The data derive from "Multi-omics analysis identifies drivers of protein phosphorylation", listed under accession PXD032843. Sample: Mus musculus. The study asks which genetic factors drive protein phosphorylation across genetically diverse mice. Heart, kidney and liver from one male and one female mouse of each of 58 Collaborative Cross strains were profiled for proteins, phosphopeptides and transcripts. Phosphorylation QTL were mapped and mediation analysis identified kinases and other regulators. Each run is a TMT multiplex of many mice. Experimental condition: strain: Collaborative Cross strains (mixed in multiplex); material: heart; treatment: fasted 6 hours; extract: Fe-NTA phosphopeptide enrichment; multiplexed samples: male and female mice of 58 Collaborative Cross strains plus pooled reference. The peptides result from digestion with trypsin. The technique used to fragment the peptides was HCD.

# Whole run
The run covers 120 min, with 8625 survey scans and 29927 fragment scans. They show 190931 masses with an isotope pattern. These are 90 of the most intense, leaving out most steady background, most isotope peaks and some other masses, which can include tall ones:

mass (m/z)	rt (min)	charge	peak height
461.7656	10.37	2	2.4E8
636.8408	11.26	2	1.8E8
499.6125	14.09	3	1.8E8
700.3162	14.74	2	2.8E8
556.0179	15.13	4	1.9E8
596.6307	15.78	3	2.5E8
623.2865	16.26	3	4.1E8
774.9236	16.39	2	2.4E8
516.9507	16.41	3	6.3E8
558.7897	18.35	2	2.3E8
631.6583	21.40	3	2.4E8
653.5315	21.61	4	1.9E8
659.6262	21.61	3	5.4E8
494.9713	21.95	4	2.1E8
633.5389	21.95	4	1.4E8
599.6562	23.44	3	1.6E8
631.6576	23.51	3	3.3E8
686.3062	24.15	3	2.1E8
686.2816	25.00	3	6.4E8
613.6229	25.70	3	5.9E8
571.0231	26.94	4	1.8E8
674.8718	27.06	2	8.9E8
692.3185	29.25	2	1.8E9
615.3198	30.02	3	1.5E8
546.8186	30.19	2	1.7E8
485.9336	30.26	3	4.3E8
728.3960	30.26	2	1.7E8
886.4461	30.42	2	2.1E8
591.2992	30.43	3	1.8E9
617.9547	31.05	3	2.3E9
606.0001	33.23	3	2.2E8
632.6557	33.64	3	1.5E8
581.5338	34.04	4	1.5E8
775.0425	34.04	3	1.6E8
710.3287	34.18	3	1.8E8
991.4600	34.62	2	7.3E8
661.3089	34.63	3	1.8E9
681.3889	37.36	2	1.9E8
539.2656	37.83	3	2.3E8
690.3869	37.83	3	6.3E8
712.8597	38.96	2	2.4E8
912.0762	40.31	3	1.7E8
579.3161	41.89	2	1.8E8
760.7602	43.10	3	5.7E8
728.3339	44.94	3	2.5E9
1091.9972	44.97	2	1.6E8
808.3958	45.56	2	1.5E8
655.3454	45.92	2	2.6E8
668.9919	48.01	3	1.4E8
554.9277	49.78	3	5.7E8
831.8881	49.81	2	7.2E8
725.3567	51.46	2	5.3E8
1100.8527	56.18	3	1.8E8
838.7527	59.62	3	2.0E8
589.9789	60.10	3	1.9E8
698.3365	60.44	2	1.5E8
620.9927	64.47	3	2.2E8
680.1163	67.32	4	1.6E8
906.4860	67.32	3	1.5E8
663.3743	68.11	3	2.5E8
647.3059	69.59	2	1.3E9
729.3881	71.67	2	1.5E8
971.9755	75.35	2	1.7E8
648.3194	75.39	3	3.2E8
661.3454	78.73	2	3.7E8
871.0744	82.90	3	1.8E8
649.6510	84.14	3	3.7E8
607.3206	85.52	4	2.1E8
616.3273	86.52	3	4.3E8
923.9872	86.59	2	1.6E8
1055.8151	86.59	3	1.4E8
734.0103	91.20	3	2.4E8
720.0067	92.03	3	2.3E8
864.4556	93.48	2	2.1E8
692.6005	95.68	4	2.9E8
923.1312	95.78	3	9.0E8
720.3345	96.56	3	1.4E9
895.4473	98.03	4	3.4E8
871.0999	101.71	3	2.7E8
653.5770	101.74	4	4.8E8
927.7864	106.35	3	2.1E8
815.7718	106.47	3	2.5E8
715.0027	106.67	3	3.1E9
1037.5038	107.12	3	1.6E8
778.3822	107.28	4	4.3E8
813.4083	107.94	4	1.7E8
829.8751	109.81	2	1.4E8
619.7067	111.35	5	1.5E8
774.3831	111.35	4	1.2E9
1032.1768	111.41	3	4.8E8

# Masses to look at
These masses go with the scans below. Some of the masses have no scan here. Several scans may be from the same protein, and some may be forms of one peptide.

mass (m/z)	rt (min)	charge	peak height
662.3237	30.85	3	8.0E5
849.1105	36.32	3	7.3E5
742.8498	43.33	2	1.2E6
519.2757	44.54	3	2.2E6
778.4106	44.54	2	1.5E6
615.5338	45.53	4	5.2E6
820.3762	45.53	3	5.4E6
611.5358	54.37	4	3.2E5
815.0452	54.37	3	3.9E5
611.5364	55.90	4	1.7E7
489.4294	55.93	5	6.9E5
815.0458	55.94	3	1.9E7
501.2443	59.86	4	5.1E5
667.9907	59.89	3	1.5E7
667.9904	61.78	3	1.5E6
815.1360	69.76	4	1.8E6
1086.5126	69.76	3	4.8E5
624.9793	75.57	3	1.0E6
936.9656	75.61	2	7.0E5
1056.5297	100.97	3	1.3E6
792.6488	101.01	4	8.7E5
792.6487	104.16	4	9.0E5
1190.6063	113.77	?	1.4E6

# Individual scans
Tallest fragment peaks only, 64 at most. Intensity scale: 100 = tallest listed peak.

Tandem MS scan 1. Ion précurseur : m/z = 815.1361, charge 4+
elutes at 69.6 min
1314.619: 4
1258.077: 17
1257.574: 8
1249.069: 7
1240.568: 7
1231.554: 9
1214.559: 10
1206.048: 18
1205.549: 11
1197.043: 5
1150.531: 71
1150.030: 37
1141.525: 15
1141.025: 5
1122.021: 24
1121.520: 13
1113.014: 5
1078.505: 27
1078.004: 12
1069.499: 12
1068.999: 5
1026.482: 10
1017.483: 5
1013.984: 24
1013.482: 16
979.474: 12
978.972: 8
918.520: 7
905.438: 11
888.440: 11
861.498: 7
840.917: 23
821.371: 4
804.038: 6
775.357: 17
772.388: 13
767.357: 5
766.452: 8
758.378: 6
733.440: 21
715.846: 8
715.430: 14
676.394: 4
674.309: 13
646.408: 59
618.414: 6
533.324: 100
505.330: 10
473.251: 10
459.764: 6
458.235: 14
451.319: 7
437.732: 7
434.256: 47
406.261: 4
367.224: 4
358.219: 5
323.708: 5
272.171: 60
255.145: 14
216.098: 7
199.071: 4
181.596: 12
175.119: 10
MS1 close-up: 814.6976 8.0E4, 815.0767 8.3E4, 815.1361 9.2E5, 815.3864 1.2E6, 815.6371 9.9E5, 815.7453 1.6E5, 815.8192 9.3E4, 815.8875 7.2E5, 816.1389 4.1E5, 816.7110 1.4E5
Top hit: [+304.2071]-EVLSQGSES[+79.9663]FEHIREQELTSEGEPR
P(correct): 95%
Alternative assignments: nothing close
Peaks accounted for: 175.119 y1, 216.098 internal SQ, 255.145 y2-17, 272.171 y2, 406.261 a1, 434.256 b1, 458.235 y4, 505.330 a2, 533.324 b2, 618.414 a3, 646.408 b3, 674.309 y6, 715.430 b4-18, 715.846 y12(2+), 733.440 b4, 772.388 y13(2+), 775.357 y7, 840.917 y14(2+), 861.498 b5, 888.440 y8, 905.438 y15(2+), 918.520 b6, 978.972 y16(2+), 979.474 y16(2+) isotope, 1013.482 y17-98(2+), 1013.984 y17-98(2+) isotope, 1017.483 y9, 1078.004 y18-98(2+), 1078.505 y18-98(2+) isotope, 1121.520 y19-98(2+), 1122.021 y19-98(2+) isotope, 1150.030 y20-98(2+), 1150.531 y20-98(2+) isotope

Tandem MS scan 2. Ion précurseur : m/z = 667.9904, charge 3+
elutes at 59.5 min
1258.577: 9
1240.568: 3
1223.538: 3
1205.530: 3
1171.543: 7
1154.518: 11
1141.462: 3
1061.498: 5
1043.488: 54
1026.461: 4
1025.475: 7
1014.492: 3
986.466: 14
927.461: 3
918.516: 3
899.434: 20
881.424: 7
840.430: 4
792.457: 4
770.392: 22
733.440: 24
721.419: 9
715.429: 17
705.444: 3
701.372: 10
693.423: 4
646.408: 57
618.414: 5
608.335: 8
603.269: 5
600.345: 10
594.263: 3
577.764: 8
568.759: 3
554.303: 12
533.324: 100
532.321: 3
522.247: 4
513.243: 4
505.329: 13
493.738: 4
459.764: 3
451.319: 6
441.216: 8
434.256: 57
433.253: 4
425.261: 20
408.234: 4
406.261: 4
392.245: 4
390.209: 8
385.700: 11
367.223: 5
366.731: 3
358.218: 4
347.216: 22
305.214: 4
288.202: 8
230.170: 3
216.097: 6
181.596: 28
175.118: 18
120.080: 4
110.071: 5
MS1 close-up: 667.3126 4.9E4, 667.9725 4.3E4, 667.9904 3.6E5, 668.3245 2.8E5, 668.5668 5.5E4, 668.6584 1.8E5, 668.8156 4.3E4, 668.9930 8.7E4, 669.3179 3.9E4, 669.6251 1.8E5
Compared with scan 1, the neutral mass is about 1255.57 Da lighter. Recurring here: scan 1's b1, b2, b3, b4, b6 and y1.
Top hit: [+304.2071]-EVLSQGSES[+79.9663]FEHIR
P(correct): 99%
Alternative assignments: nothing close
Peaks accounted for: 110.071 immonium H, 120.080 immonium F, 175.118 y1, 216.097 internal SQ, 288.202 y2, 305.214 cleaved tag, 385.700 y6-98(2+), 406.261 a1, 408.234 y3-17, 425.261 y3, 434.256 b1, 493.738 y8-98(2+), 505.329 a2, 522.247 y9-98(2+), 533.324 b2, 554.303 y4, 618.414 a3, 646.408 b3, 701.372 y5, 705.444 a4, 715.429 b4-18, 733.440 b4, 770.392 y6-98, 899.434 y7-98, 918.516 b6, 986.466 y8-98, 1043.488 y9-98, 1141.462 y9, 1171.543 y10-98, 1258.577 y11-98

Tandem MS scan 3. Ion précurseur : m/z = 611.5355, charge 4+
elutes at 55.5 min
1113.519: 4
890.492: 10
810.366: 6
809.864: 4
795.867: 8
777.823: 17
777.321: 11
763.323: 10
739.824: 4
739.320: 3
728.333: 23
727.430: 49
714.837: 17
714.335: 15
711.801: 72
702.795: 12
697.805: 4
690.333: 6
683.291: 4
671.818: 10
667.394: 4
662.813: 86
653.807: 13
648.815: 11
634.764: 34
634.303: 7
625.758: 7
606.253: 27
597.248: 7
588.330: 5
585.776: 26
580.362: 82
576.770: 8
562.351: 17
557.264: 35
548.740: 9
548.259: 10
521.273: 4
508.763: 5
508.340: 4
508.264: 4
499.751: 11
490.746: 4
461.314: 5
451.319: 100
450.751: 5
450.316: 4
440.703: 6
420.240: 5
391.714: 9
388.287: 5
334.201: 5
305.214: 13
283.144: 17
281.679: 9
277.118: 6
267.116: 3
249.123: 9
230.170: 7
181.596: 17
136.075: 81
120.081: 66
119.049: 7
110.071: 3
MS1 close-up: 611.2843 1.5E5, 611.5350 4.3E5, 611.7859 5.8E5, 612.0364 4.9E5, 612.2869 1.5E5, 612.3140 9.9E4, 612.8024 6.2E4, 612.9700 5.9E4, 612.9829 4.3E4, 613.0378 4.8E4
Top hit: [+304.2071]-RHS[+79.9663]DTDDGPGMYFEK[+304.2071]
P(correct): 99%
Alternative assignments: nothing close
Peaks accounted for: 110.071 immonium H, 120.081 immonium F, 136.075 immonium Y, 249.123 internal FE-28, 277.118 internal FE, 281.679 y2-18(2+), 305.214 cleaved tag, 334.201 b3-98(2+), 391.714 b4-98(2+), 440.703 b4(2+), 451.319 y1, 461.314 b1, 499.751 b6-98(2+), 548.740 b6(2+), 557.264 b7-98(2+), 562.351 y2-18, 580.362 y2, 585.776 b8-98(2+), 597.248 b7-18(2+), 606.253 b7(2+), 625.758 b8-18(2+), 634.303 b9-98(2+), 634.764 b8(2+), 662.813 b10-98(2+), 667.394 b3-98, 683.291 b9(2+), 702.795 b10-18(2+), 711.801 b10(2+), 727.430 y3, 728.333 b11-98(2+), 777.321 b11(2+), 777.823 b11(2+) isotope, 809.864 b12-98(2+), 810.366 b12-98(2+) isotope, 890.492 y4, 1113.519 b7-98

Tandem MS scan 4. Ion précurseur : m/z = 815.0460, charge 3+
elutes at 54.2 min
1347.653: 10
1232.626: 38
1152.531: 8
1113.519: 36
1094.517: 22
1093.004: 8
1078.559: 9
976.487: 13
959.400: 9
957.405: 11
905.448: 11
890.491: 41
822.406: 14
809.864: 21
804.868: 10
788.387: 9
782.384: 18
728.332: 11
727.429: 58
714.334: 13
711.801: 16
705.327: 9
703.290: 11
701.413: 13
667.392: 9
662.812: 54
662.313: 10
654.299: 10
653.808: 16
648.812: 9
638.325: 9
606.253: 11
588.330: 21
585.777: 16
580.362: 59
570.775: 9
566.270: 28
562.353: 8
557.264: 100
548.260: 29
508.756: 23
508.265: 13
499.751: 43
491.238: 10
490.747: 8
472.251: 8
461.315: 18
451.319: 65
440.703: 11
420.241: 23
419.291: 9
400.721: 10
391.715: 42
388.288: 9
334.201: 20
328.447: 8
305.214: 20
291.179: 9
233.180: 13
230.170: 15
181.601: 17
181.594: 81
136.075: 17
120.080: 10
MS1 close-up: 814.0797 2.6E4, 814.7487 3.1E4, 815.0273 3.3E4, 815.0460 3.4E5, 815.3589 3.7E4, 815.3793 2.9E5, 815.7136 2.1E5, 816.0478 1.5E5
The same neutral mass as scan 3, in a different charge state. Recurring here: that scan's b1, b4(2+), b7(2+), b10(2+), y1, y2, y3 and y4.
Top hit: [+304.2071]-RHS[+79.9663]DTDDGPGMYFEK[+304.2071]
P(correct): 99%
Alternative assignments: nothing close
Peaks accounted for: 120.080 immonium F, 136.075 immonium Y, 291.179 b2-17(2+), 305.214 cleaved tag, 334.201 b3-98(2+), 391.715 b4-98(2+), 440.703 b4(2+), 451.319 y1, 461.315 b1, 499.751 b6-98(2+), 557.264 b7-98(2+), 562.353 y2-18, 580.362 y2, 585.777 b8-98(2+), 606.253 b7(2+), 662.812 b10-98(2+), 667.392 b3-98, 703.290 b10-17(2+), 711.801 b10(2+), 727.429 y3, 728.332 b11-98(2+), 809.864 b12-98(2+), 890.491 y4, 1078.559 y6, 1113.519 b7-98, 1232.626 y8, 1347.653 y9

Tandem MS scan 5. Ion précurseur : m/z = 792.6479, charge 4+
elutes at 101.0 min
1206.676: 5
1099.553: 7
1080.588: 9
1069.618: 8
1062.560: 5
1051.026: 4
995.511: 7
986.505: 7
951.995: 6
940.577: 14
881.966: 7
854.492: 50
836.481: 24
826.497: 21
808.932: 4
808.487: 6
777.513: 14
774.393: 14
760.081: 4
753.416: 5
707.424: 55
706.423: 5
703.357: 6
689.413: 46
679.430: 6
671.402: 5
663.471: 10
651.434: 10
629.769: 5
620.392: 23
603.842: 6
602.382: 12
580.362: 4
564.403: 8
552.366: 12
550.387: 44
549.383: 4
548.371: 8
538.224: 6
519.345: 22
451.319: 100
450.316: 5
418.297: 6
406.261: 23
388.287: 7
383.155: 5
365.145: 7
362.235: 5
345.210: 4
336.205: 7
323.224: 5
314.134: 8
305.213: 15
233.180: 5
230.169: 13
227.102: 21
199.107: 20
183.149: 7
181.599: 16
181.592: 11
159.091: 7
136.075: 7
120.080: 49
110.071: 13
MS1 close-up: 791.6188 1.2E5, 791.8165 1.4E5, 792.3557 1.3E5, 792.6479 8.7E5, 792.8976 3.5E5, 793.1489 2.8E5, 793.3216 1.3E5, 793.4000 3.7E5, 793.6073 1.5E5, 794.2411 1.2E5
Top hit: [+304.2071]-TLTSFPESS[+79.9663]AEQALDHEYNLVK[+304.2071]
P(correct): 75%
Alternative assignments: [+304.2071]-TLTSFPES[+79.9663]SAEQALDHEYNLVK[+304.2071] (confidence 20%)
The doubt is over which residue is modified.
Peaks accounted for (first sequence): 110.071 immonium H, 120.080 immonium F, 136.075 immonium Y, 199.107 internal PE-28, 227.102 internal PE, 305.213 cleaved tag, 314.134 internal PES, 406.261 b1, 451.319 y1, 519.345 b2, 550.387 y2, 602.382 b3-18, 603.842 y7(2+), 620.392 b3, 663.471 y3, 679.430 a4, 689.413 b4-18, 707.424 b4, 753.416 y10(2+), 777.513 y4, 808.932 y11-17(2+), 826.497 a5, 836.481 b5-18, 854.492 b5, 881.966 y12(2+), 940.577 y5, 951.995 y14-98(2+), 995.511 y15-98(2+), 1069.618 y6, 1080.588 b7, 1206.676 y7

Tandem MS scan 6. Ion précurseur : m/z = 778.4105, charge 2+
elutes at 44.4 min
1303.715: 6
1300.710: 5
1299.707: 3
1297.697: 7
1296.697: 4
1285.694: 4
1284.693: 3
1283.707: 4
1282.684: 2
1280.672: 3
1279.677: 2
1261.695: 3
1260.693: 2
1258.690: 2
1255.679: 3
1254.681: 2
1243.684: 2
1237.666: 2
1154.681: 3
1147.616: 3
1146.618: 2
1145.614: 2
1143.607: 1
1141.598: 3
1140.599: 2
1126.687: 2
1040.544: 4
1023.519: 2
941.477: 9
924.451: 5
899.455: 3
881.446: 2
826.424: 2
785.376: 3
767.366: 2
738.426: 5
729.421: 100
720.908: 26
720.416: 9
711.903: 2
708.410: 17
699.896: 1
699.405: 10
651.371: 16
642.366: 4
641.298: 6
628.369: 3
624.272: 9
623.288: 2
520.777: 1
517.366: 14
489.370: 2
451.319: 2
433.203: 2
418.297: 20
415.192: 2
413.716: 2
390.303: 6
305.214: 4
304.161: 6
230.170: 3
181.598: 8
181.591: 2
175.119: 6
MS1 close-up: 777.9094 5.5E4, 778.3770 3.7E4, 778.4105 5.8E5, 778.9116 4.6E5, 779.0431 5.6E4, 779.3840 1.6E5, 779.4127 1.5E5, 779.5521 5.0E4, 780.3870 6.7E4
Top hit: [+304.2071]-LVPS[+79.9663]VSREER
P(correct): 55%
Alternative assignments: [+304.2071]-LVPSVS[+79.9663]REER (confidence 40%)
The doubt is over which residue is modified.
Peaks accounted for (first sequence): 175.119 y1, 304.161 y2, 305.214 cleaved tag, 390.303 a1, 415.192 y3-18, 418.297 b1, 433.203 y3, 489.370 a2, 517.366 b2, 520.777 y9-98(2+), 642.366 b9-98(2+), 729.421 parent-98(2+), 941.477 y8-98, 1040.544 y9-98, 1154.681 b8-98

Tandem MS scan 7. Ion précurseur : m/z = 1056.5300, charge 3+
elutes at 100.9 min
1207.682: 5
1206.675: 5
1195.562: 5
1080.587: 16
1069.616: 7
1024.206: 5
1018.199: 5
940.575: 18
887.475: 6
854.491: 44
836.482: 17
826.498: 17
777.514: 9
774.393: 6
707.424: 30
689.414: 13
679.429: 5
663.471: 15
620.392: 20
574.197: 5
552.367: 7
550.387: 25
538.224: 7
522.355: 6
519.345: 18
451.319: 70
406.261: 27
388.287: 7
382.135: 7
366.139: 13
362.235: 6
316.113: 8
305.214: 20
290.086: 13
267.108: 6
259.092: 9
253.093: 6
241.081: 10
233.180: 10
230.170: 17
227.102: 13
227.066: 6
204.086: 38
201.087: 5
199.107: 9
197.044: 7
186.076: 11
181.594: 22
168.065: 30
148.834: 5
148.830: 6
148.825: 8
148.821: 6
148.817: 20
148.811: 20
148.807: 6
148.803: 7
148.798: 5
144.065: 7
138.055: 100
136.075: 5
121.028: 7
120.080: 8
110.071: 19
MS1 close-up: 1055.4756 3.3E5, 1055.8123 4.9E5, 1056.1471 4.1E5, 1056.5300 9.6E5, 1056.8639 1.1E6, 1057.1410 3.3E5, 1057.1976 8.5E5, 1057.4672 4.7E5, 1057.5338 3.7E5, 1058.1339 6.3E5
Top hit: [+304.2071]-TLTSFPESS[+79.9663]AEQALDHEYNLVK[+304.2071]
P(correct): 55%
Alternative assignments: [+304.2071]-TLTSFPES[+79.9663]SAEQALDHEYNLVK[+304.2071] (confidence 45%)
The doubt is over which residue is modified.
Peaks accounted for (first sequence): 110.071 immonium H, 120.080 immonium F, 136.075 immonium Y, 305.214 cleaved tag, 382.135 internal DHE, 406.261 b1, 451.319 y1, 519.345 b2, 550.387 y2, 620.392 b3, 663.471 y3, 679.429 a4, 689.414 b4-18, 707.424 b4, 777.514 y4, 826.498 a5, 836.482 b5-18, 854.491 b5, 940.575 y5, 1069.616 y6, 1080.587 b7, 1206.675 y7, 1207.682 y7 isotope

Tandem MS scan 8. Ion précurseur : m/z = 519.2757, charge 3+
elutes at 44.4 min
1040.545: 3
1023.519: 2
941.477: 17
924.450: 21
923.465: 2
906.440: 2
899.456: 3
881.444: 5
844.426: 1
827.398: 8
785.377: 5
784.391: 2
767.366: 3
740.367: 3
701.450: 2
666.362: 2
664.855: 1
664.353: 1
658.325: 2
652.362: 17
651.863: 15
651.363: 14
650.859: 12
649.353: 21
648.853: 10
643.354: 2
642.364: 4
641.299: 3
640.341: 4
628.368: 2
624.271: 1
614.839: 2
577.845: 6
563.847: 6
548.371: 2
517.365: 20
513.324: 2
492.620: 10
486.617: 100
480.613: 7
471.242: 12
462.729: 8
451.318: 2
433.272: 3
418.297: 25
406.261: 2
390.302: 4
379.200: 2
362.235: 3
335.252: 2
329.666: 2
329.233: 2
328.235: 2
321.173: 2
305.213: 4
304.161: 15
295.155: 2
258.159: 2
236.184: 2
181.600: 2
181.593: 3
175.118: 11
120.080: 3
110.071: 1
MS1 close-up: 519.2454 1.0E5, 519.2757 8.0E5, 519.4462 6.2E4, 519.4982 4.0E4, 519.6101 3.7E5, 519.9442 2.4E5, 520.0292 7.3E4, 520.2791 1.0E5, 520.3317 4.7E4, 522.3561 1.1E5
Top hit: [+304.2071]-LVPSVS[+79.9663]REER
P(correct): 99%
Alternative assignments: nothing close
Peaks accounted for: 175.118 y1, 295.155 y4(2+), 304.161 y2, 305.213 cleaved tag, 329.666 y5-98(2+), 379.200 y6-98(2+), 390.302 a1, 418.297 b1, 471.242 y8-98(2+), 486.617 parent-98(3+), 513.324 b7-98(2+), 517.365 b2, 577.845 b8-98(2+), 642.364 b9-98(2+), 658.325 y5-98, 701.450 b4, 844.426 y7-98, 941.477 y8-98, 1040.545 y9-98

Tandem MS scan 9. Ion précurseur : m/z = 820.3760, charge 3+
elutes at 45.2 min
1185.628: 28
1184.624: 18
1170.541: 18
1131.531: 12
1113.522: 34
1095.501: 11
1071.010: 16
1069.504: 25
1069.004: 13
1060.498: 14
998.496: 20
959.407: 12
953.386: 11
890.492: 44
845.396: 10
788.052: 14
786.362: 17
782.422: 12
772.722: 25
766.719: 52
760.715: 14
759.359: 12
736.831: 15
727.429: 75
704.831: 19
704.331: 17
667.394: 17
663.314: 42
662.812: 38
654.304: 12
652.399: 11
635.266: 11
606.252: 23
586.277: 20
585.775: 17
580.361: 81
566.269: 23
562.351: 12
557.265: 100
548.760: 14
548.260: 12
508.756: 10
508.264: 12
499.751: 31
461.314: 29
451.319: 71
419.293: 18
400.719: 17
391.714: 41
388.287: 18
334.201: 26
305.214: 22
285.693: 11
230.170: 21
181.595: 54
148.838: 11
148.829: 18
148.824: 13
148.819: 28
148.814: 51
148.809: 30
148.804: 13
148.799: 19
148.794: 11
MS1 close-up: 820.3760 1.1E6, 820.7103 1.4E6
Relative to scan 4, the neutral mass is about 15.99 Da heavier. Recurring here: that scan's b1, b7(2+), y1, y2, y3 and y4.
Top hit: [+304.2071]-RHS[+79.9663]DTDDGPGM[+15.9949]YFEK[+304.2071]
P(correct): 99%
Alternative assignments: nothing close
Peaks accounted for: 305.214 cleaved tag, 334.201 b3-98(2+), 391.714 b4-98(2+), 451.319 y1, 461.314 b1, 499.751 b6-98(2+), 557.265 b7-98(2+), 562.351 y2-18, 580.361 y2, 585.775 b8-98(2+), 586.277 b8-98(2+) isotope, 606.252 b7(2+), 662.812 b10-98(2+), 663.314 b10-98(2+) isotope, 667.394 b3-98, 727.429 y3, 782.422 b4-98, 890.492 y4, 998.496 b6-98, 1113.522 b7-98, 1170.541 b8-98, 1184.624 y8-64

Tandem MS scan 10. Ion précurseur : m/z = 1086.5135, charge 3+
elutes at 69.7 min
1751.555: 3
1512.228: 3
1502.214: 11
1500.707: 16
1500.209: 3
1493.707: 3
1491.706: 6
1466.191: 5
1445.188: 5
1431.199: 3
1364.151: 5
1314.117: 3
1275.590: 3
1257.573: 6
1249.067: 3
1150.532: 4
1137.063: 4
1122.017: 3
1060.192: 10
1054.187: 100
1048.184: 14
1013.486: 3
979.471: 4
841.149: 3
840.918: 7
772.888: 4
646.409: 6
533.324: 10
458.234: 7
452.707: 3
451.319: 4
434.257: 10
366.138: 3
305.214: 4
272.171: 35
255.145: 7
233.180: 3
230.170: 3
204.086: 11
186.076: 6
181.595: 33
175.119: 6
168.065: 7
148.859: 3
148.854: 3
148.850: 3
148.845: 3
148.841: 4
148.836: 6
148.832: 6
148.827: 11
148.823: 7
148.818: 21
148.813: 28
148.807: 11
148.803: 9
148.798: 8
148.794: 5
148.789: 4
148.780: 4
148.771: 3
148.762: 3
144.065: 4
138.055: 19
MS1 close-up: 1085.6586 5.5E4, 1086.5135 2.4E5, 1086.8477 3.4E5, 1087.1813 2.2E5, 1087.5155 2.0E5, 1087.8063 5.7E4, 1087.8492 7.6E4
Top hit: [+304.2071]-EVLSQGSES[+79.9663]FEHIREQELTSEGEPR
P(correct): 45%
Alternative assignments: [+304.2071]-EVLS[+79.9663]QGSESFEHIREQELTSEGEPR (confidence 30%); [+304.2071]-EVLSQGS[+79.9663]ESFEHIREQELTSEGEPR (confidence 10%)
The doubt is over which residue is modified.
Peaks accounted for (first sequence): 175.119 y1, 255.145 y2-17, 272.171 y2, 305.214 cleaved tag, 434.257 b1, 458.234 y4, 533.324 b2, 646.409 b3, 840.918 y14(2+), 1013.486 y17-98(2+), 1314.117 y23-98(2+)

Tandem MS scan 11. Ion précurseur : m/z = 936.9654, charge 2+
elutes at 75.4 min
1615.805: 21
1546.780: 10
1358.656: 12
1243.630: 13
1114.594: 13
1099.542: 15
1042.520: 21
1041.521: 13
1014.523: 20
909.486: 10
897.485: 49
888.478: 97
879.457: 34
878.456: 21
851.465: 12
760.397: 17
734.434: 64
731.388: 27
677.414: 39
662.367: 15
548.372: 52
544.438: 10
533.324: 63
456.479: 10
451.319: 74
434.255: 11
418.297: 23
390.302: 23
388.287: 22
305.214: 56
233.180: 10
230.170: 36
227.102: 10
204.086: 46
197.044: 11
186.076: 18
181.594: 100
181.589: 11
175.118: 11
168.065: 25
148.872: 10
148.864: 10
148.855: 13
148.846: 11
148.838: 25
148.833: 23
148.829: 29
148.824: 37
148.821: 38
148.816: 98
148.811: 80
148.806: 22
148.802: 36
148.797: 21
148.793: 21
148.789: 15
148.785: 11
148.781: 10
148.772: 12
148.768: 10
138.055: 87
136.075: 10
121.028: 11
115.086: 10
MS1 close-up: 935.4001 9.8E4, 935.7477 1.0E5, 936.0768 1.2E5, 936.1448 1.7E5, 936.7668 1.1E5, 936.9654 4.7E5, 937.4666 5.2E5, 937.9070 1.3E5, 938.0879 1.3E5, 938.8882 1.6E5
Top hit: [+304.2071]-LDES[+79.9663]FYGPEK[+304.2071]
P(correct): 99%
Alternative assignments: nothing close
Peaks accounted for: 136.075 immonium Y, 305.214 cleaved tag, 390.302 a1, 418.297 b1, 451.319 y1, 533.324 b2, 662.367 b3, 677.414 y3, 731.388 b4-98, 734.434 y4, 878.456 b5-98, 1041.521 b6-98

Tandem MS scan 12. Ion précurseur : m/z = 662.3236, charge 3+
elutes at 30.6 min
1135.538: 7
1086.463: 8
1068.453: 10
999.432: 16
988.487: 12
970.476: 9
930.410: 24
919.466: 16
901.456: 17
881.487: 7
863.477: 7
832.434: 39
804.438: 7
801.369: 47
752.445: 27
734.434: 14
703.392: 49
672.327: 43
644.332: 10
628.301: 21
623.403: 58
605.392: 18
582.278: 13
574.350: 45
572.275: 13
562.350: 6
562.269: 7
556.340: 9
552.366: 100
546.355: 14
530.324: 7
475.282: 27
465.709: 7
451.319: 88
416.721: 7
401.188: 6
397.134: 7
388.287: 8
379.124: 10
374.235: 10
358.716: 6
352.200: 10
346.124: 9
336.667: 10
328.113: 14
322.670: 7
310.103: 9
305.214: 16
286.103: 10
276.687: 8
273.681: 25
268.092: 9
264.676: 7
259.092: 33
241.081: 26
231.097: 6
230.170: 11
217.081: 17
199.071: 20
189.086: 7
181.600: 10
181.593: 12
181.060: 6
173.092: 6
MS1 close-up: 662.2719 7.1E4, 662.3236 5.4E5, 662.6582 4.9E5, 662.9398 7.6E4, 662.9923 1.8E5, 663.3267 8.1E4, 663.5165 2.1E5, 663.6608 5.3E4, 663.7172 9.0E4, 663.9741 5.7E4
Top hit: [+304.2071]-S[+79.9663]TVEESSEEATK[+304.2071]
P(correct): 90%
Alternative assignments: [+304.2071]-ST[+79.9663]VEESSEEATK[+304.2071] (confidence 10%)
The doubt is over which residue is modified.
Peaks accounted for (first sequence): 173.092 internal AT, 189.086 internal ES-28, 199.071 internal ES-18, 217.081 internal ES, 231.097 internal EE-28, 241.081 internal EE-18, 259.092 internal EE, 276.687 y2(2+), 305.214 cleaved tag, 328.113 internal EES-18, 346.124 internal EES, 451.319 y1, 475.282 b2-98, 552.366 y2, 574.350 b3-98, 605.392 y3-18, 623.403 y3, 644.332 a3, 672.327 b3, 703.392 b4-98, 734.434 y4-18, 752.445 y4, 801.369 b4, 832.434 b5-98, 863.477 y5-18, 881.487 y5, 919.466 b6-98, 930.410 b5, 999.432 b6-18, 1086.463 b7-18, 1135.538 b8-98

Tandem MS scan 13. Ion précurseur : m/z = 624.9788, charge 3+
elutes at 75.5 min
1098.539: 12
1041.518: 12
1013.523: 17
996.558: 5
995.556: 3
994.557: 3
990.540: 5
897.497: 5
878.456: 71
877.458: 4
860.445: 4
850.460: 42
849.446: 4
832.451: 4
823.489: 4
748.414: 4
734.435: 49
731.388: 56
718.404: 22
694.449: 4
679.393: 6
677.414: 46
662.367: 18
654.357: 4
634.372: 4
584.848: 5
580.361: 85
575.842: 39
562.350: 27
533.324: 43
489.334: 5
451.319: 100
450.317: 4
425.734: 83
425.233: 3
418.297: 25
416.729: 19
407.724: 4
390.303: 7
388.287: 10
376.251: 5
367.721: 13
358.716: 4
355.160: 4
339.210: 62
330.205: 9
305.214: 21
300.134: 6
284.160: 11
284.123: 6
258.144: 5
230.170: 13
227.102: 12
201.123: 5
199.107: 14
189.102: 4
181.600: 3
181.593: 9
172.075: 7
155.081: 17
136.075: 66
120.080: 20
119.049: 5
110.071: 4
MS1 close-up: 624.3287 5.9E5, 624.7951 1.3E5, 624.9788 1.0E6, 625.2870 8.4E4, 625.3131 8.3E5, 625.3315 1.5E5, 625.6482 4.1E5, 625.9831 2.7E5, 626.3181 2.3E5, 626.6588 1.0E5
Same neutral mass as scan 11, in a different charge state and at about the same time. The peaks in common include that scan's b1, b2, b3, y1, y3 and y4.
Top hit: [+304.2071]-LDES[+79.9663]FYGPEK[+304.2071]
P(correct): 99%
Alternative assignments: nothing close
Peaks accounted for: 120.080 immonium F, 136.075 immonium Y, 155.081 internal GP, 199.107 internal PE-28, 227.102 internal PE, 284.123 internal GPE, 305.214 cleaved tag, 330.205 y3-18(2+), 339.210 y3(2+), 358.716 y4-18(2+), 367.721 y4(2+), 390.303 a1, 418.297 b1, 451.319 y1, 533.324 b2, 562.350 y2-18, 580.361 y2, 634.372 a3, 662.367 b3, 677.414 y3, 731.388 b4-98, 734.435 y4, 878.456 b5-98, 897.497 y5, 1041.518 b6-98, 1098.539 b7-98

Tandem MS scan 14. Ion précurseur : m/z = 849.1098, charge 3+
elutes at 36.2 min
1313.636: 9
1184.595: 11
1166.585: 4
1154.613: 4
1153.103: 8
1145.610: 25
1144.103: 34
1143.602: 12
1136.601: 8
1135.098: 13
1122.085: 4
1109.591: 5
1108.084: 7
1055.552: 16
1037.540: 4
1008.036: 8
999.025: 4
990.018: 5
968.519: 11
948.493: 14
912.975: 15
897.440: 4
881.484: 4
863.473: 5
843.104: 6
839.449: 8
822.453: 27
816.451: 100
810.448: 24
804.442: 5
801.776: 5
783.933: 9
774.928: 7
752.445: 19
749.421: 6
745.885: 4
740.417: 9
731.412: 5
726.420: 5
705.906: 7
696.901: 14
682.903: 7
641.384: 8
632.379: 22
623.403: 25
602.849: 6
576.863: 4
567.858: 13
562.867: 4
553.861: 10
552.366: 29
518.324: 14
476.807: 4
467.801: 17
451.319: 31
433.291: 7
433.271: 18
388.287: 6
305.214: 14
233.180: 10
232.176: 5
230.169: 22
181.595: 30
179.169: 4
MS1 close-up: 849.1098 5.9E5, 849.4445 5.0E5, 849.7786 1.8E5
Against scan 12, this peptide measures about 560.36 Da heavier. The peaks in common include that scan's y1, y2, y3, y4 and y5.
Top hit: [+304.2071]-QK[+304.2071]S[+79.9663]TVEESSEEATK[+304.2071]
P(correct): 70%
Alternative assignments: [+304.2071]-QK[+304.2071]ST[+79.9663]VEESSEEATK[+304.2071] (confidence 25%)
The doubt is over which residue is modified.
Peaks accounted for (first sequence): 305.214 cleaved tag, 433.271 b1, 433.291 b2(2+), 451.319 y1, 467.801 b3-98(2+), 518.324 b4-98(2+), 552.366 y2, 567.858 b5-98(2+), 623.403 y3, 632.379 b6-98(2+), 696.901 b7-98(2+), 740.417 b8-98(2+), 745.885 b7(2+), 752.445 y4, 783.933 b9-98(2+), 816.451 parent-98(3+), 843.104 parent-18(3+), 863.473 y5-18, 881.484 y5, 897.440 b10(2+), 912.975 b11-98(2+), 948.493 b12-98(2+), 968.519 y6, 999.025 b13-98(2+), 1008.036 y13-98(2+), 1037.540 y7-18, 1055.552 y7, 1166.585 y8-18, 1184.595 y8, 1313.636 y9

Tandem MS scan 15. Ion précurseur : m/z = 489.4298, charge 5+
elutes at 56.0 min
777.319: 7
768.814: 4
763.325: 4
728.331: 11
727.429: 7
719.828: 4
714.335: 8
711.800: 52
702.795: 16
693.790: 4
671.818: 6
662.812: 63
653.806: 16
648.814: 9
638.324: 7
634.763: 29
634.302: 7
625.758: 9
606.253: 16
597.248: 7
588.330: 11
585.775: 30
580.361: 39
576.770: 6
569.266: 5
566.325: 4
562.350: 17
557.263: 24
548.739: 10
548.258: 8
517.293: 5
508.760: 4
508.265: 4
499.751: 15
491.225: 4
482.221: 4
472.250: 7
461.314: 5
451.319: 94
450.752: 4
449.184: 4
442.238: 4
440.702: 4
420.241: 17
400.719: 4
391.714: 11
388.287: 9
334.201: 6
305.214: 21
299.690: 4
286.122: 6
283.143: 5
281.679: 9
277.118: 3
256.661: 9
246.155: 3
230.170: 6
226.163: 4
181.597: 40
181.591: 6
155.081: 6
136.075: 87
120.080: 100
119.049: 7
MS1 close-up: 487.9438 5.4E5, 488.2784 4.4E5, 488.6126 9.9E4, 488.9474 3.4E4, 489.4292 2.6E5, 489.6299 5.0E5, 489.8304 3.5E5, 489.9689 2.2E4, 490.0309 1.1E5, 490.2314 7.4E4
Same neutral mass as scan 3, at another charge. Shared peaks include scan 3's b6(2+), b7(2+), b8(2+), b10(2+), b11(2+), y1, y2 and y3.
Top hit: [+304.2071]-RHS[+79.9663]DTDDGPGMYFEK[+304.2071]
P(correct): 98%
Alternative assignments: nothing close
Peaks accounted for: 120.080 immonium F, 136.075 immonium Y, 155.081 internal GP, 226.163 y1(2+), 277.118 internal FE, 281.679 y2-18(2+), 286.122 internal PGM, 299.690 b2(2+), 305.214 cleaved tag, 334.201 b3-98(2+), 391.714 b4-98(2+), 440.702 b4(2+), 442.238 b5-98(2+), 449.184 internal PGMY, 451.319 y1, 461.314 b1, 482.221 b5-18(2+), 491.225 b5(2+), 499.751 b6-98(2+), 548.739 b6(2+), 557.263 b7-98(2+), 562.350 y2-18, 580.361 y2, 585.775 b8-98(2+), 597.248 b7-18(2+), 606.253 b7(2+), 625.758 b8-18(2+), 634.302 b9-98(2+), 634.763 b8(2+), 662.812 b10-98(2+), 702.795 b10-18(2+), 711.800 b10(2+), 727.429 y3, 728.331 b11-98(2+), 768.814 b11-17(2+), 777.319 b11(2+)

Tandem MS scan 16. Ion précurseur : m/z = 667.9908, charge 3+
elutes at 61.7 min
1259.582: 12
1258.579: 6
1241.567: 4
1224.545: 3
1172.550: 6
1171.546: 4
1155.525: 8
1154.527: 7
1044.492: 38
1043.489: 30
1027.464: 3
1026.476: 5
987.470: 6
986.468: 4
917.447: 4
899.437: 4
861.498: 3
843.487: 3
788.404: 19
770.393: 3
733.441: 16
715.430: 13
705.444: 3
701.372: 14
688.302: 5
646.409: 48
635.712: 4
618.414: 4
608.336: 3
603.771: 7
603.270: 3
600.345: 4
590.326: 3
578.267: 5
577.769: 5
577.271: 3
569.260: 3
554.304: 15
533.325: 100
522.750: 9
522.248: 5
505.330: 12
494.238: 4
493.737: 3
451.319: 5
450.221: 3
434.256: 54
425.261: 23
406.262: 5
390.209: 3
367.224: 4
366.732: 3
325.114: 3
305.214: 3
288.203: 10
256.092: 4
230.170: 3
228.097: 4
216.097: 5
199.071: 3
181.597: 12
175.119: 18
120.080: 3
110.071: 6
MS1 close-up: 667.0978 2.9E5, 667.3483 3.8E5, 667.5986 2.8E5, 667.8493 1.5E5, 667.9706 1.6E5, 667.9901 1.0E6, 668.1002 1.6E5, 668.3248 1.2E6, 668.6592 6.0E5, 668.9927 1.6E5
Same precursor as scan 2, but 2 min later. A modification may sit on another residue here, which would move the fragments between the two sites. The peaks in common include scan 2's b2, b3, b4, y1, y2, y3, y4 and y5.
Top hit: [+304.2071]-EVLSQGS[+79.9663]ESFEHIR
P(correct): 98%
Alternative assignments: nothing close
Peaks accounted for: 110.071 immonium H, 120.080 immonium F, 175.119 y1, 216.097 internal SQ, 288.203 y2, 305.214 cleaved tag, 406.262 a1, 425.261 y3, 434.256 b1, 450.221 y7-18(2+), 493.737 y8-98(2+), 494.238 y8-98(2+) isotope, 505.330 a2, 522.248 y9-98(2+), 533.325 b2, 554.304 y4, 618.414 a3, 646.409 b3, 701.372 y5, 705.444 a4, 715.430 b4-18, 733.441 b4, 770.393 y6-18, 788.404 y6, 843.487 b5-18, 861.498 b5, 899.437 y7-18, 917.447 y7, 986.468 y8-98, 1043.489 y9-98, 1044.492 y9-98 isotope, 1171.546 y10-98, 1258.579 y11-98

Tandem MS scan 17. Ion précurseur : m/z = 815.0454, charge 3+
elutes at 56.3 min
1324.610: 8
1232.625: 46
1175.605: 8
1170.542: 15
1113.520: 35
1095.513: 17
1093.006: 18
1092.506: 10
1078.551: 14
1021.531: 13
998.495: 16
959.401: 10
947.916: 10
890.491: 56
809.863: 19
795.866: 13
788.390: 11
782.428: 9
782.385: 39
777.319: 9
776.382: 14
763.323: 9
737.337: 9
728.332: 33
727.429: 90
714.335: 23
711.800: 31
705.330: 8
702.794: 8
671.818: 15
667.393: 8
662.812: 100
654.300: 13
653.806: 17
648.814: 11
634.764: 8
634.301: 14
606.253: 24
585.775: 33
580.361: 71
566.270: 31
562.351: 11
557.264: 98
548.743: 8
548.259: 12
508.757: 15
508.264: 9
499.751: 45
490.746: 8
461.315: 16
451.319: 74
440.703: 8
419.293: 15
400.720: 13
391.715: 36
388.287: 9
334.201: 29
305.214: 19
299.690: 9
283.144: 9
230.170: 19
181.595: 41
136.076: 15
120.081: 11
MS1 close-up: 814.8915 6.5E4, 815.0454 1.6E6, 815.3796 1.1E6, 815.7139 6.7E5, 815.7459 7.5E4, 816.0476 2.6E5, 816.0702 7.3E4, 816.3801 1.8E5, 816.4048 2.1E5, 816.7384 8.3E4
Same neutral mass as scan 3, in a different charge state. The peaks in common include that scan's b7(2+), b8(2+), b10(2+), b11(2+), y1, y2, y3 and y4.
Top hit: [+304.2071]-RHS[+79.9663]DTDDGPGMYFEK[+304.2071]
P(correct): 99%
Alternative assignments: nothing close
Peaks accounted for: 120.081 immonium F, 136.076 immonium Y, 299.690 b2(2+), 305.214 cleaved tag, 334.201 b3-98(2+), 391.715 b4-98(2+), 440.703 b4(2+), 451.319 y1, 461.315 b1, 499.751 b6-98(2+), 548.743 b6(2+), 557.264 b7-98(2+), 562.351 y2-18, 580.361 y2, 585.775 b8-98(2+), 606.253 b7(2+), 634.301 b9-98(2+), 634.764 b8(2+), 662.812 b10-98(2+), 667.393 b3-98, 702.794 b10-18(2+), 711.800 b10(2+), 727.429 y3, 728.332 b11-98(2+), 777.319 b11(2+), 782.385 parent-98(3+), 782.428 b4-98, 809.863 b12-98(2+), 890.491 y4, 947.916 b14-98(2+), 998.495 b6-98, 1021.531 y5, 1078.551 y6, 1113.520 b7-98, 1170.542 b8-98, 1175.605 y7, 1232.625 y8, 1324.610 b10-98

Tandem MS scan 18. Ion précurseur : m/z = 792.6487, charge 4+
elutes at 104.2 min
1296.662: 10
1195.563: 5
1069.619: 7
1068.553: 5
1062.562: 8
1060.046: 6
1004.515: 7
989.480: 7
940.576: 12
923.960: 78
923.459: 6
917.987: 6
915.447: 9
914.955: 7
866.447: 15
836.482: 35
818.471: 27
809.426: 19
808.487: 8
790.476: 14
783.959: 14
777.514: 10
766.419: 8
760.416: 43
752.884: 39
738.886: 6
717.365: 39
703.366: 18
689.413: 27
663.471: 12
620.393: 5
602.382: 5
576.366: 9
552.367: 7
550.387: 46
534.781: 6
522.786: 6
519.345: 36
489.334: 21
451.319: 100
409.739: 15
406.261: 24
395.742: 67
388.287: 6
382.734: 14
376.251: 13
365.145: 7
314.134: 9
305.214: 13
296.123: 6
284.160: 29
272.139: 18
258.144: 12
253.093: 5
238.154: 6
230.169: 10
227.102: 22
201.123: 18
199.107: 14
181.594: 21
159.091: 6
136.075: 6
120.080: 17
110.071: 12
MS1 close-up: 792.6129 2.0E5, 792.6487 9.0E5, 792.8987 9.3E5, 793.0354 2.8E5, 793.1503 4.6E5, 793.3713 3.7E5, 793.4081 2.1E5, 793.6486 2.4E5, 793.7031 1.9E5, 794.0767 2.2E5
Top hit: [+304.2071]-TLTS[+79.9663]FPESSAEQALDHEYNLVK[+304.2071]
P(correct): 95%
Alternative assignments: nothing close
Peaks accounted for: 110.071 immonium H, 120.080 immonium F, 136.075 immonium Y, 296.123 internal PES-18, 305.214 cleaved tag, 314.134 internal PES, 406.261 b1, 451.319 y1, 519.345 b2, 550.387 y2, 602.382 b3-18, 620.393 b3, 663.471 y3, 689.413 b4-98, 777.514 y4, 836.482 b5-98, 940.576 y5, 1004.515 y15(2+), 1069.619 y6

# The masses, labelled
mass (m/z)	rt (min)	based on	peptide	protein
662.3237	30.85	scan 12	[+304.2071]-S[+79.9663]TVEESSEEATK[+304.2071] (site uncertain)	Cmya5
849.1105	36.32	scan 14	[+304.2071]-QK[+304.2071]S[+79.9663]TVEESSEEATK[+304.2071] (site uncertain)	Cmya5
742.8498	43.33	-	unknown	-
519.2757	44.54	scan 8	[+304.2071]-LVPSVS[+79.9663]REER	Cmya5
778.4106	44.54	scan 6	[+304.2071]-LVPS[+79.9663]VSREER (site uncertain)	Cmya5
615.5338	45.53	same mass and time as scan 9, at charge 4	[+304.2071]-RHS[+79.9663]DTDDGPGM[+15.9949]YFEK[+304.2071]	Cmya5
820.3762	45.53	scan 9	[+304.2071]-RHS[+79.9663]DTDDGPGM[+15.9949]YFEK[+304.2071]	Cmya5
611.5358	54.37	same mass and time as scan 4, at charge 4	[+304.2071]-RHS[+79.9663]DTDDGPGMYFEK[+304.2071]	Cmya5
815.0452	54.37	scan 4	[+304.2071]-RHS[+79.9663]DTDDGPGMYFEK[+304.2071]	Cmya5
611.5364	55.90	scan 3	[+304.2071]-RHS[+79.9663]DTDDGPGMYFEK[+304.2071]	Cmya5
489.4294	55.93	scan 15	[+304.2071]-RHS[+79.9663]DTDDGPGMYFEK[+304.2071]	Cmya5
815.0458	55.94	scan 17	[+304.2071]-RHS[+79.9663]DTDDGPGMYFEK[+304.2071]	Cmya5
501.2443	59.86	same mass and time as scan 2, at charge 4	[+304.2071]-EVLSQGSES[+79.9663]FEHIR	Cmya5
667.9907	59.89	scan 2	[+304.2071]-EVLSQGSES[+79.9663]FEHIR	Cmya5
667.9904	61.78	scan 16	[+304.2071]-EVLSQGS[+79.9663]ESFEHIR	Cmya5
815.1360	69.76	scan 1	[+304.2071]-EVLSQGSES[+79.9663]FEHIREQELTSEGEPR	Cmya5
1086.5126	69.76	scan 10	[+304.2071]-EVLSQGSES[+79.9663]FEHIREQELTSEGEPR (site uncertain)	Cmya5
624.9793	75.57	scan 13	[+304.2071]-LDES[+79.9663]FYGPEK[+304.2071]	Cmya5
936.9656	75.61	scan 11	[+304.2071]-LDES[+79.9663]FYGPEK[+304.2071]	Cmya5
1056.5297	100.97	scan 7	[+304.2071]-TLTSFPESS[+79.9663]AEQALDHEYNLVK[+304.2071] (site uncertain)	Cmya5
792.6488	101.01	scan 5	[+304.2071]-TLTSFPESS[+79.9663]AEQALDHEYNLVK[+304.2071] (site uncertain)	Cmya5
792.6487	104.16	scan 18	[+304.2071]-TLTS[+79.9663]FPESSAEQALDHEYNLVK[+304.2071]	Cmya5
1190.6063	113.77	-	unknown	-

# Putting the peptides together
- Scans 1, 2, 3, 4, 5, 6, 7, 8, 9, 10, 11, 12, 13, 14, 15, 16, 17 and 18: 8 peptides of Cardiomyopathy-associated protein 5 (Cmya5, Q70KF4). These scans cover residues 2749-2794, 2903-2917, 3075-3084 and 3122-3146 of its 3739 residues.